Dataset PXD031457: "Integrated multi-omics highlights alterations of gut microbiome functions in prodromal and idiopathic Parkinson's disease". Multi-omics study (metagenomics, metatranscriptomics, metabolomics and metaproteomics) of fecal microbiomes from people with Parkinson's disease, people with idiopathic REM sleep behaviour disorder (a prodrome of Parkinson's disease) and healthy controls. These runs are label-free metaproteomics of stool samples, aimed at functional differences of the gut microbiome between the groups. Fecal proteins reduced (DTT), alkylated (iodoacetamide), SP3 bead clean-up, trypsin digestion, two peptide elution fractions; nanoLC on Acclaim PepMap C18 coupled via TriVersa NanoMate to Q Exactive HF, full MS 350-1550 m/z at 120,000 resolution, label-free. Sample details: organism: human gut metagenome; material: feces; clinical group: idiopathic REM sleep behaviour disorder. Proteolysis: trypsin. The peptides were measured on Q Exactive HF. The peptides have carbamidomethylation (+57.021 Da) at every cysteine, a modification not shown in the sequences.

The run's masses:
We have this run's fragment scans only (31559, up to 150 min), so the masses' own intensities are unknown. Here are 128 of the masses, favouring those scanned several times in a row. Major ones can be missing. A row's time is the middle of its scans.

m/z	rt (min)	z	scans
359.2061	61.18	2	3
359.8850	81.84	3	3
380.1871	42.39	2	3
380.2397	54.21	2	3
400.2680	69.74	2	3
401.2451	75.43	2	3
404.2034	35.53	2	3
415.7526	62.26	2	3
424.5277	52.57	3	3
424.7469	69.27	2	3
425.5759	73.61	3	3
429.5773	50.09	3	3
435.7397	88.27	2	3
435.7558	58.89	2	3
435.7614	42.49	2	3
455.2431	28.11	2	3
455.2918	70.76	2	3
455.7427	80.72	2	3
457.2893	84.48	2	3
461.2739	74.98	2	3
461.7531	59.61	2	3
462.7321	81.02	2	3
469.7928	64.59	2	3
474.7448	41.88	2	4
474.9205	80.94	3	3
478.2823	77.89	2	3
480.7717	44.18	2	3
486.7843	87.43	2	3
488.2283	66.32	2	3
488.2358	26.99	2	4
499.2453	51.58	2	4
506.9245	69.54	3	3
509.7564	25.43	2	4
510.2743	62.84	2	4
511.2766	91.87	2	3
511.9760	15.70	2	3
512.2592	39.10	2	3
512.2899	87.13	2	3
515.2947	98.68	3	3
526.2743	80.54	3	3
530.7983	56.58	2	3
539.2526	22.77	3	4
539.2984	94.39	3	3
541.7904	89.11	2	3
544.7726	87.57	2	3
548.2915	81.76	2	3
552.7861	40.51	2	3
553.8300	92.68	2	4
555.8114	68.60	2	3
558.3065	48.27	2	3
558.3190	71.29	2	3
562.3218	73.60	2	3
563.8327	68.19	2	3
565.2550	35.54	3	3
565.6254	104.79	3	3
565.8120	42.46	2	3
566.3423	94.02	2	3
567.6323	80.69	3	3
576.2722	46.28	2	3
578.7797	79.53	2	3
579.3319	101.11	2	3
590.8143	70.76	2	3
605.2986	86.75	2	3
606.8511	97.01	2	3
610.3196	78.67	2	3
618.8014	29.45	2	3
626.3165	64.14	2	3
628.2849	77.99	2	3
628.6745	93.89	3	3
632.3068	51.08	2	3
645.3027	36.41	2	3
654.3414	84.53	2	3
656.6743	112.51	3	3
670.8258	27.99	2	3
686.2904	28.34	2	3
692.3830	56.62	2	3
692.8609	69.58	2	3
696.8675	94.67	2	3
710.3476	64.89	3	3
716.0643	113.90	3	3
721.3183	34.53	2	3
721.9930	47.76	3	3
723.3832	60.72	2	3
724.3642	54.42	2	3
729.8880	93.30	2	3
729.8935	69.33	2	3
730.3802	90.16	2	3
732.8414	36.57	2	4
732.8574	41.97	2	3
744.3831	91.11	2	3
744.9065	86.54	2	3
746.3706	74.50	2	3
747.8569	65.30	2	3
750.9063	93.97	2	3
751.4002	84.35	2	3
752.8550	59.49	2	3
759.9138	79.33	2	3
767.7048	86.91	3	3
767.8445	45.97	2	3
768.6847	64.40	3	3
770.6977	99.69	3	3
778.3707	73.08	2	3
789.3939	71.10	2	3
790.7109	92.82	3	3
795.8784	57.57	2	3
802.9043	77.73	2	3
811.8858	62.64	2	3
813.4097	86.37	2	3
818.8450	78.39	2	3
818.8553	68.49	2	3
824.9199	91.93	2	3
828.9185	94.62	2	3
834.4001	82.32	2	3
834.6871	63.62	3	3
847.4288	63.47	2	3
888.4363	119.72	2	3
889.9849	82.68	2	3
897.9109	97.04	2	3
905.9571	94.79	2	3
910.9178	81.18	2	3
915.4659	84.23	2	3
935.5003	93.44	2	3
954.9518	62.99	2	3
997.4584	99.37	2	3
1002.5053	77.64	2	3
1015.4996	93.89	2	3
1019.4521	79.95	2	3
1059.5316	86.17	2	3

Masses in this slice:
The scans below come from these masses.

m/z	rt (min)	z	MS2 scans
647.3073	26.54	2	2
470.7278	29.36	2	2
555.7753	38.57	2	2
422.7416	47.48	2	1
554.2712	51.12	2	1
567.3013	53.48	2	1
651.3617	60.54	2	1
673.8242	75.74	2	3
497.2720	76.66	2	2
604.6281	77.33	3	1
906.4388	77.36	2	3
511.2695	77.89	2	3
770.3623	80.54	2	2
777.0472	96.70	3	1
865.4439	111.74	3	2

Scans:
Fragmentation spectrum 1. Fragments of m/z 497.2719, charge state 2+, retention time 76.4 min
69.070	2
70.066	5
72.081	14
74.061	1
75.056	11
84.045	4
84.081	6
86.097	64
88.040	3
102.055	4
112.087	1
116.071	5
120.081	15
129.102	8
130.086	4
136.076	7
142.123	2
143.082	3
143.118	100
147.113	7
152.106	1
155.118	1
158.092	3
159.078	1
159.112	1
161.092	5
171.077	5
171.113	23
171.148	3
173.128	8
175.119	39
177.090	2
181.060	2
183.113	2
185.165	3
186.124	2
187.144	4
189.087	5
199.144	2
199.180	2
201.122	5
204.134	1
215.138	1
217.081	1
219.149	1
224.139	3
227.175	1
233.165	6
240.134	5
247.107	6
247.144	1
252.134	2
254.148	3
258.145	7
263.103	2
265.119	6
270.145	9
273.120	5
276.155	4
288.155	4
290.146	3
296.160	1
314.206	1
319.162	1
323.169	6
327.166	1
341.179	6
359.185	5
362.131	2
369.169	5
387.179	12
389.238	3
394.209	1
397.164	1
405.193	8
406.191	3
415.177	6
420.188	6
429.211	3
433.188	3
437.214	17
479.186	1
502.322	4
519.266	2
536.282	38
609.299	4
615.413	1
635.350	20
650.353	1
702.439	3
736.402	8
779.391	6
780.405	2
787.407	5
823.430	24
Peak identities:
175.119: y1
290.146: y2
437.214: y3
536.282: y4
635.350: y5
736.402: y6
823.430: y7
171.113: b2
258.145: b3
158.092: y1-17
273.120: y2-17
420.188: y3-17
240.134: b3-18
341.179: b4-18
143.118: a2
161.092: ST-28 internal
171.077: ST-18 internal
171.148: VV-28 internal
173.128: IS-28 internal
183.113: IS-18 internal
189.087: ST internal
199.144: VV internal
201.122: IS internal
219.149: VF-28 internal
247.144: VF internal
263.103: FD internal
270.145: STV-18 internal
288.155: STV internal
72.081: imm. V
74.061: imm. T
86.097: imm. L/I
88.040: imm. D
112.087: imm. R-17
120.081: imm. F
ID: GISTVVFDR 99%

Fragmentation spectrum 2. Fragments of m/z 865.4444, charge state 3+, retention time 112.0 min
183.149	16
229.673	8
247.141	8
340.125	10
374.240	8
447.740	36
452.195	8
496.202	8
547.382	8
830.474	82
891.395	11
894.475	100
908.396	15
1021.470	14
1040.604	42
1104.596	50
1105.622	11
Peak identities:
374.240: y4
894.475: y8
447.740: y8^2
1104.596: y10
908.396: b8
1021.470: b9
830.474: y8-64
1040.604: y10-64
ID: DDKPYTSTILGGQNPLPM[Oxidation]YIAGVK 60% / other 40%

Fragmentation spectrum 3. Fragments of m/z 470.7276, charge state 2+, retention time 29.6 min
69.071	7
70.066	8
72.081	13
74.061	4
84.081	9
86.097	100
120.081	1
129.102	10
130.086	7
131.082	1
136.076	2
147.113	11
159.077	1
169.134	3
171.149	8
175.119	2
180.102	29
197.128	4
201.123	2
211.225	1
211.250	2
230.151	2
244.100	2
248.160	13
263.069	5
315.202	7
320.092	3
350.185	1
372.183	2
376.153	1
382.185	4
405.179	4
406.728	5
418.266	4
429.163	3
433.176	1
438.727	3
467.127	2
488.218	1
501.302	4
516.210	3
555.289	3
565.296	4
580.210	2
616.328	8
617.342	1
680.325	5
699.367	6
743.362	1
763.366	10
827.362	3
Peak identities:
147.113: y1
248.160: y2
418.266: y4
565.296: y5
680.325: y6
827.362: y7
376.153: b3
580.210: b5
129.102: y1-18
130.086: y1-17
230.151: y2-18
201.123: y4-17^2
501.302: y5-64
616.328: y6-64
763.366: y7-64
405.179: y7-18^2
197.128: b2-64
516.210: b5-64
438.727: precursor-64^2
263.069: M[Oxidation]D internal
320.092: DM[Oxidation]G internal
433.176: DM[Oxidation]GI internal
467.127: M[Oxidation]DM[Oxidation]G internal
74.061: imm. T
84.081: imm. K-17
86.097: imm. L/I
ID: IM[Oxidation]DM[Oxidation]GITK 99%

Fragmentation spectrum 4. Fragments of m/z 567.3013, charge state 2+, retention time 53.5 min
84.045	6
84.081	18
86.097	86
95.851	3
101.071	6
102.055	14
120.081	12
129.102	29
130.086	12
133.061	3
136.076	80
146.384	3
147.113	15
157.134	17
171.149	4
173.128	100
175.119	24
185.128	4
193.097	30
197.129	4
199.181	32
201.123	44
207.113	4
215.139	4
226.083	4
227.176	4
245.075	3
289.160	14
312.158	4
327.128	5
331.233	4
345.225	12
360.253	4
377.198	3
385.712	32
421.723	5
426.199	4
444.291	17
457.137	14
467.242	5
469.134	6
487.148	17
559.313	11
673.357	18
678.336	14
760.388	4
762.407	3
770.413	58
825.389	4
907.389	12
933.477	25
Peak identities:
175.119: y1
345.225: y3
444.291: y4
559.313: y5
673.357: y6
770.413: y7
385.712: y7^2
933.477: y8
467.242: y8^2
201.123: b2
377.198: y7-17^2
173.128: a2
327.128: PND internal
426.199: PNDV internal
136.076: imm. Y
ID: TVYPNDVVAR 99%

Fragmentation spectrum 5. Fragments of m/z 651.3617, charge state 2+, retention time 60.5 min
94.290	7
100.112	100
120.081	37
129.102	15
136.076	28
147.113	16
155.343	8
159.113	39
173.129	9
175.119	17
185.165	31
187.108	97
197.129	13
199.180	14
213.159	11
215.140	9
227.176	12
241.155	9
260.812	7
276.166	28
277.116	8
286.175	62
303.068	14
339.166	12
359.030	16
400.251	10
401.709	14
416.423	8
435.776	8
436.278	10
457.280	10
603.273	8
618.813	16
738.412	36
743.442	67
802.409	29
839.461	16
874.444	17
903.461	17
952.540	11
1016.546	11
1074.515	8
Peak identities:
147.113: y1
400.251: y4
457.280: y5
802.409: y8
401.709: y8^2
903.461: y9
1016.546: y10
187.108: b2
286.175: b3
129.102: y1-18
738.412: y8-64
839.461: y9-64
159.113: a2
ID: SVVITPTM[Oxidation]GPGVK 99%

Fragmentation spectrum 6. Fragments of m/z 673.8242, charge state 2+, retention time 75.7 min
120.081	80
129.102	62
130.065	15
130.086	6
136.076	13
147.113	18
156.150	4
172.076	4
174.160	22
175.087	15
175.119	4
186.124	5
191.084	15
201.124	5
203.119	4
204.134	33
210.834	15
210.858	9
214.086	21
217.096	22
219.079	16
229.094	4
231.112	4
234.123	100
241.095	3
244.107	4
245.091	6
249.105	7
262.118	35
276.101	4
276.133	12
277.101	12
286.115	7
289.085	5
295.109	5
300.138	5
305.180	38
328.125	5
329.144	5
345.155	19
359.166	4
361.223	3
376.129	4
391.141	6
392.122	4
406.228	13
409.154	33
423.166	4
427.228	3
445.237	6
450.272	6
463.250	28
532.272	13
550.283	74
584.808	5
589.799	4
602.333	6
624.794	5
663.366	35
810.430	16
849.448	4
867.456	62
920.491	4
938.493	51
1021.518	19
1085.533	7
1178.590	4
Peak identities:
147.113: y1
204.134: y2
305.180: y3
406.228: y4
463.250: y5
550.283: y6
663.366: y7
810.430: y8
867.456: y9
938.493: y10
1085.533: y11
262.118: b2
409.154: b3
129.102: y1-18
130.086: y1-17
186.124: y2-18
445.237: y5-18
532.272: y6-18
849.448: y9-18
920.491: y10-18
244.107: b2-18
245.091: b2-17
345.155: b3-64
391.141: b3-18
234.123: a2
191.084: M[Oxidation]A-28 internal
201.124: IS internal
219.079: M[Oxidation]A internal
276.101: M[Oxidation]AG internal
276.133: AGF internal
295.109: FM[Oxidation] internal
423.166: FM[Oxidation]AG internal
120.081: imm. F
ID: NFM[Oxidation]AGFISGTTGK 99%

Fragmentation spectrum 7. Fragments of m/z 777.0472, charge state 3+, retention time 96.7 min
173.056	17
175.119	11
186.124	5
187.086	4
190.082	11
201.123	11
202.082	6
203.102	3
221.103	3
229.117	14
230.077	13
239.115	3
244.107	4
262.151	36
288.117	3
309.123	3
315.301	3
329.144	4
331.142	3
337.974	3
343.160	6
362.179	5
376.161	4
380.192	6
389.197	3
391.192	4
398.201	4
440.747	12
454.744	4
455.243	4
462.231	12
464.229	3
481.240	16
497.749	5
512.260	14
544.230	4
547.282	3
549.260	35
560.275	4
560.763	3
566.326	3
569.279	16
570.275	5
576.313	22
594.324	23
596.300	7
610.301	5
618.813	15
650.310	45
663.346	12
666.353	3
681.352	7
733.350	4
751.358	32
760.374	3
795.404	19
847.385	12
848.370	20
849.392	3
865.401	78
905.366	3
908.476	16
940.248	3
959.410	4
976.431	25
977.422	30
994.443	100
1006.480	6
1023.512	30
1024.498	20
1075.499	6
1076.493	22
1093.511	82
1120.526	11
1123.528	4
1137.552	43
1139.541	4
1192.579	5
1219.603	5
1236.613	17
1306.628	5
Peak identities: none
ID: unassigned

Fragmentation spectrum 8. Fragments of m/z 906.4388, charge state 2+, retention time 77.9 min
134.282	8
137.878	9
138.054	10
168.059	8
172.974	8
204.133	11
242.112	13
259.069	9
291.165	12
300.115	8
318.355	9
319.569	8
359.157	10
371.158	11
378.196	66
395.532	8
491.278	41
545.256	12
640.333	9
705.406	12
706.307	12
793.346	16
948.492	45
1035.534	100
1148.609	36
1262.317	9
Peak identities:
204.133: y2
291.165: y3
378.196: y4
491.278: y5
705.406: y7
948.492: y10
1035.534: y11
1148.609: y12
242.112: b3-18
371.158: b4-18
ID: ASTEQM[Oxidation]ISGADTLLSSGK 90%

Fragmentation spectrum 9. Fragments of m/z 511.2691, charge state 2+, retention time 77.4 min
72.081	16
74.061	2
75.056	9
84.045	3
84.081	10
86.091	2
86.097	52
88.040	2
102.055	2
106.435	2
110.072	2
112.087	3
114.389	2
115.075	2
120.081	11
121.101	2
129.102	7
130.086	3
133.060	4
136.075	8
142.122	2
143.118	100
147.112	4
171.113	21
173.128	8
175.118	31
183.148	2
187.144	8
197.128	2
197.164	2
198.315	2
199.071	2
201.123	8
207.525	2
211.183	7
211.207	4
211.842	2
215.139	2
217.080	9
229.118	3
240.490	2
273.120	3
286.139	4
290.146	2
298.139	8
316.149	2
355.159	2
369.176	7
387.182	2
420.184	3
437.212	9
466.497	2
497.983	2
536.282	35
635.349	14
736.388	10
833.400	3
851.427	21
Compared with scan 1, this peptide measures about 27.99 Da heavier. Shared peaks include that scan's b2, y1, y2, y3, y4, y5 and y6. Moved by the same mass: scan 1's b3 to 286.139, y7 to 851.427.
Peak identities:
175.118: y1
290.146: y2
437.212: y3
536.282: y4
635.349: y5
736.388: y6
851.427: y7
171.113: b2
286.139: b3
387.182: b4
273.120: y2-17
420.184: y3-17
833.400: y7-18
369.176: b4-18
143.118: a2
173.128: TV-28 internal
199.071: S[Formyl]T-18 internal
201.123: TV internal
217.080: S[Formyl]T internal
229.118: IS[Formyl] internal
298.139: S[Formyl]TV-18 internal
316.149: S[Formyl]TV internal
72.081: imm. V
74.061: imm. T
86.097: imm. L/I
88.040: imm. D
112.087: imm. R-17
120.081: imm. F
ID: GIS[Formyl]TVVFDR 90%

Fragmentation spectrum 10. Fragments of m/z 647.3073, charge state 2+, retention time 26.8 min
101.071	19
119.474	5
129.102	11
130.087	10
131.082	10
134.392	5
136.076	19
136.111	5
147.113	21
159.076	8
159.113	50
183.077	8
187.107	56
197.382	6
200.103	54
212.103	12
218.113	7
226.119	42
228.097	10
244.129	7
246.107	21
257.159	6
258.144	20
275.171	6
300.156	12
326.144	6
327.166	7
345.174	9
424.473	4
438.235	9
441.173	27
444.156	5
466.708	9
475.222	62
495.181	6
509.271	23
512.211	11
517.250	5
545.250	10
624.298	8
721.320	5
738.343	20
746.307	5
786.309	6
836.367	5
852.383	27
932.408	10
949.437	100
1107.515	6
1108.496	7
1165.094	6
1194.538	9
Peak identities:
147.113: y1
275.171: y2
438.235: y3
509.271: y4
624.298: y5
738.343: y6
852.383: y7
949.437: y8
475.222: y8^2
1107.515: y10
1194.538: y11
187.107: b2
244.129: b3
345.174: b4
129.102: y1-18
130.087: y1-17
257.159: y2-18
258.144: y2-17
721.320: y6-17
932.408: y8-17
466.708: y8-17^2
545.250: y10-18^2
226.119: b3-18
327.166: b4-18
159.113: a2
131.082: GT-28 internal
159.076: GT internal
212.103: PN internal
228.097: SGT-18 internal
246.107: SGT internal
326.144: PNN internal
441.173: PNND internal
512.211: PNNDA internal
101.071: imm. Q
136.076: imm. Y
ID: VSGTPNNDAYQK 99%

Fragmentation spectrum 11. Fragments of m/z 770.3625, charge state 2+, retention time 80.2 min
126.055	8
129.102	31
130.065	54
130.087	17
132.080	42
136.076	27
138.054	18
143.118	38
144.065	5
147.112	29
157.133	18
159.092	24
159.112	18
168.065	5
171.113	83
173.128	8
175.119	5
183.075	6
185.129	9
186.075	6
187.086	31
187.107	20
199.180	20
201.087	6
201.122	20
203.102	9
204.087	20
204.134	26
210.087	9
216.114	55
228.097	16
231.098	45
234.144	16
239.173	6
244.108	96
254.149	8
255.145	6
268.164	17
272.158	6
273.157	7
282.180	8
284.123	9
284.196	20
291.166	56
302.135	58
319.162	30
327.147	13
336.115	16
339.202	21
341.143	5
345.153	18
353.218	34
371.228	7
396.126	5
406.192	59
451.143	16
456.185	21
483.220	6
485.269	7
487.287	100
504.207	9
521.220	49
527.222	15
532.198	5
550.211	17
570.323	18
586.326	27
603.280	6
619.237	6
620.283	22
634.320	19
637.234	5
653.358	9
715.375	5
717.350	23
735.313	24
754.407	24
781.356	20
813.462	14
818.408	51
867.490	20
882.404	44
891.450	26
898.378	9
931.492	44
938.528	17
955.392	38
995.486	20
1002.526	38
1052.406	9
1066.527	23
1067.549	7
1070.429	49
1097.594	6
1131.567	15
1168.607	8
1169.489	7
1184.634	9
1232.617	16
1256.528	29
Peak identities:
147.112: y1
234.144: y2
291.166: y3
487.287: y5
634.320: y6
781.356: y7
882.404: y8
995.486: y9
1066.527: y10
244.108: b2
345.153: b3
129.102: y1-18
130.087: y1-17
273.157: y3-18
570.323: y6-64
818.408: y8-64
931.492: y9-64
1002.526: y10-64
1131.567: y11-64
1232.617: y12-64
327.147: b3-18
456.185: b4-18
527.222: b5-18
216.114: a2
254.149: PVG internal
284.123: TEA-18 internal
302.135: TEA internal
396.126: TM[Oxidation]M[Oxidation] internal
159.092: imm. W
ID: GWTEALTM[Oxidation]M[Oxidation]PVGSK 99%

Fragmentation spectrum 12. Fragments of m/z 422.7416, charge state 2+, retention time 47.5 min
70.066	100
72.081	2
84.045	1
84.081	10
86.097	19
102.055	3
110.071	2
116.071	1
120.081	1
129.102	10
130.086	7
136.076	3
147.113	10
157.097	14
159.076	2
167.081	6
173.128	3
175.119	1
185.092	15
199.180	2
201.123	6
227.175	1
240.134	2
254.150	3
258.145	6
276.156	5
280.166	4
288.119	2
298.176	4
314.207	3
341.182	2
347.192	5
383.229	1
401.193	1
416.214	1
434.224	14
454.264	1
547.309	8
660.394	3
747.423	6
Peak identities:
147.113: y1
276.156: y2
347.192: y3
434.224: y4
547.309: y5
660.394: y6
747.423: y7
185.092: b2
298.176: b3
129.102: y1-18
130.086: y1-17
258.145: y2-18
416.214: y4-18
167.081: b2-18
280.166: b3-18
157.097: a2
159.076: SA internal
173.128: SI-28 internal
199.180: II-28 internal
201.123: SI internal
227.175: II internal
288.119: SAE internal
314.207: SII internal
70.066: imm. P
84.045: imm. E-18
84.081: imm. K-17
86.097: imm. L/I
102.055: imm. E
ID: PSIISAEK 99%

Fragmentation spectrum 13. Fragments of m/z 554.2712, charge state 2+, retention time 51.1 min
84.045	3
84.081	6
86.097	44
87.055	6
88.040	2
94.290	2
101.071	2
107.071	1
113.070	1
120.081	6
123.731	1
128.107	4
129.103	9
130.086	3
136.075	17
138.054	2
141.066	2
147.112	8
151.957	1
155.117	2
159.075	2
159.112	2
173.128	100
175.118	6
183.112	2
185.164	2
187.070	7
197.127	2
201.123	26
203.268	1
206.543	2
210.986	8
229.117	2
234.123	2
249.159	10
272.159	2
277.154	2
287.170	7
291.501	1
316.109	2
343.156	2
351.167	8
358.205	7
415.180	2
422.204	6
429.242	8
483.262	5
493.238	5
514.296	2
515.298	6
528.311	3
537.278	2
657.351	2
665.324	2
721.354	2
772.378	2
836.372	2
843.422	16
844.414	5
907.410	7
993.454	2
Peak identities:
147.112: y1
351.167: y3
422.204: y4
493.238: y5
721.354: y7
836.372: y8
907.410: y9
201.123: b2
272.159: b3
129.103: y1-18
130.086: y1-17
287.170: y3-64
358.205: y4-64
429.242: y5-64
528.311: y6-64
657.351: y7-64
772.378: y8-64
183.112: b2-18
173.128: a2
159.075: AD-28 internal
187.070: AD internal
229.117: EV internal
316.109: ADE internal
415.180: ADEV internal
84.045: imm. E-18
84.081: imm. K-17
86.097: imm. L/I
88.040: imm. D
ID: SIADEVAAGM[Oxidation]K 99%

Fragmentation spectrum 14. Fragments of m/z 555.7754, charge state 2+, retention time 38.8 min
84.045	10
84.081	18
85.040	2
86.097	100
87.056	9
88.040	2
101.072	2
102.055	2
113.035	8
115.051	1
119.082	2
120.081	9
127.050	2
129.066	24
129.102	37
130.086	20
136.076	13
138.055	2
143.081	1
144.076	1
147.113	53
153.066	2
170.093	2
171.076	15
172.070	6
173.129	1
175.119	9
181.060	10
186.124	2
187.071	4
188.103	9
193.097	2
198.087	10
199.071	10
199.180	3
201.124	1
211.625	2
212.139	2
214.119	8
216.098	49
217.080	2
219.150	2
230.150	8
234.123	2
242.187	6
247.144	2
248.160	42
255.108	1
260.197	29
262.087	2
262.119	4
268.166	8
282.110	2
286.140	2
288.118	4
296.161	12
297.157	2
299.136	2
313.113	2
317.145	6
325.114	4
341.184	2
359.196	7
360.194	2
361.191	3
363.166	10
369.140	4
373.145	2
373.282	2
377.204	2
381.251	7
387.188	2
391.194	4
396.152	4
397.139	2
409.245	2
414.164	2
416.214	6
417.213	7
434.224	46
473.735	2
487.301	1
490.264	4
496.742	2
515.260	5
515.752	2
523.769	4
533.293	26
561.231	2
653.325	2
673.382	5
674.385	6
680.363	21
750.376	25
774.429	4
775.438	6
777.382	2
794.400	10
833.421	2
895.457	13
Peak identities:
147.113: y1
248.160: y2
377.204: y3
434.224: y4
533.293: y5
680.363: y6
794.400: y7
895.457: y8
216.098: b2
317.145: b3
129.102: y1-18
130.086: y1-17
230.150: y2-18
359.196: y3-18
416.214: y4-18
777.382: y7-17
496.742: y9-17^2
198.087: b2-18
199.071: b2-17
299.136: b3-18
414.164: b4-17
561.231: b5-17
188.103: a2
187.071: GE internal
219.150: FV-28 internal
234.123: NF-28 internal
247.144: FV internal
262.119: NF internal
286.140: VGE internal
288.118: GET internal
363.166: TNF internal
387.188: VGET internal
84.045: imm. E-18
84.081: imm. K-17
87.056: imm. N
102.055: imm. E
120.081: imm. F
ID: TNTNFVGETK 99%

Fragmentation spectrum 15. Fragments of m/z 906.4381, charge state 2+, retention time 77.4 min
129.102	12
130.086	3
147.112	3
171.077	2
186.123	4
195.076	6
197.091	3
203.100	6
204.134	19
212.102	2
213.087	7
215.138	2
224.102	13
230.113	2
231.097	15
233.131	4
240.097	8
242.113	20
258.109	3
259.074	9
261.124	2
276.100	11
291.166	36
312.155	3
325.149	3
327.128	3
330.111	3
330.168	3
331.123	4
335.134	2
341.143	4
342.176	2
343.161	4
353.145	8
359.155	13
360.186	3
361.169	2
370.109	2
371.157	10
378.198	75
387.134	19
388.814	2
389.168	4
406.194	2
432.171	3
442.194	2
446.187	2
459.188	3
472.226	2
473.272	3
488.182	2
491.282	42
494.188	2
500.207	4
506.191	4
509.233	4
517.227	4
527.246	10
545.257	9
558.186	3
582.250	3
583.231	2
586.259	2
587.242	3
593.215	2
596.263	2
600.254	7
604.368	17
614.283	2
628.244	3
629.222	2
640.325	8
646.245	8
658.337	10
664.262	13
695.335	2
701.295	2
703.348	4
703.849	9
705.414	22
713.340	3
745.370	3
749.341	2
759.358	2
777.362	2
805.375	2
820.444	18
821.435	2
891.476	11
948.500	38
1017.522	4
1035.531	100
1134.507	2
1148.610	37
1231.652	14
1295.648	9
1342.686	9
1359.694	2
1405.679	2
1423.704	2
Same precursor as scan 8. Shared peaks include scan 8's y2, y3, y4, y5, y7, y10, y11 and y12.
Peak identities:
147.112: y1
204.134: y2
291.166: y3
378.198: y4
491.282: y5
604.368: y6
705.414: y7
820.444: y8
891.476: y9
948.500: y10
1035.531: y11
1148.610: y12
1295.648: y13
1423.704: y14
389.168: b4
517.227: b5
664.262: b6
129.102: y1-18
130.086: y1-17
186.123: y2-18
360.186: y4-18
361.169: y4-17
473.272: y5-18
1017.522: y11-18
1231.652: y13-64
1405.679: y14-18
703.348: y14-18^2
703.849: y14-17^2
242.113: b3-18
371.157: b4-18
646.245: b6-18
213.087: TE-18 internal
215.138: TL internal
230.113: EQ-28 internal
231.097: TE internal
240.097: EQ-18 internal
258.109: EQ internal
276.100: QM[Oxidation] internal
312.155: DTL-18 internal
330.168: DTL internal
331.123: SGAD internal
341.143: TEQ-18 internal
359.155: TEQ internal
446.187: STEQ internal
506.191: TEQM[Oxidation] internal
ID: ASTEQM[Oxidation]ISGADTLLSSGK 99%

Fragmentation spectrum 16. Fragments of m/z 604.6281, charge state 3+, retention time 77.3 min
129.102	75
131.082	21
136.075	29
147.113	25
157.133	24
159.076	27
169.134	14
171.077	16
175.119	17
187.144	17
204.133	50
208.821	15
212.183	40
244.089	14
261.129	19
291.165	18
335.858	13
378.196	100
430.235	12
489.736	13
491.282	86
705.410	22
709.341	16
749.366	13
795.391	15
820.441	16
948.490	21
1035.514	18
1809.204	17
Same neutral mass as scan 8, at another charge. Shared peaks include that scan's y2, y3, y4, y5, y7, y10 and y11.
Peak identities:
147.113: y1
204.133: y2
291.165: y3
378.196: y4
491.282: y5
705.410: y7
820.441: y8
948.490: y10
1035.514: y11
159.076: b2
129.102: y1-18
131.082: a2
ID: ASTEQM[Oxidation]ISGADTLLSSGK 99%

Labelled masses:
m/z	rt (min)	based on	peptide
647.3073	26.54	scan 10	VSGTPNNDAYQK
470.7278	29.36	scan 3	IM[Oxidation]DM[Oxidation]GITK
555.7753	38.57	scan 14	TNTNFVGETK
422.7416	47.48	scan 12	PSIISAEK
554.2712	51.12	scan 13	SIADEVAAGM[Oxidation]K
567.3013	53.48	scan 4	TVYPNDVVAR
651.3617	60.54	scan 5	SVVITPTM[Oxidation]GPGVK
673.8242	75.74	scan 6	NFM[Oxidation]AGFISGTTGK
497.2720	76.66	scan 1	GISTVVFDR
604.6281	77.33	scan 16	ASTEQM[Oxidation]ISGADTLLSSGK
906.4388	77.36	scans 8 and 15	ASTEQM[Oxidation]ISGADTLLSSGK
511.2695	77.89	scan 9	GIS[Formyl]TVVFDR
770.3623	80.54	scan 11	GWTEALTM[Oxidation]M[Oxidation]PVGSK
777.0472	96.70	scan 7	no label
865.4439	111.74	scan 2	DDKPYTSTILGGQNPLPM[Oxidation]YIAGVK (uncertain)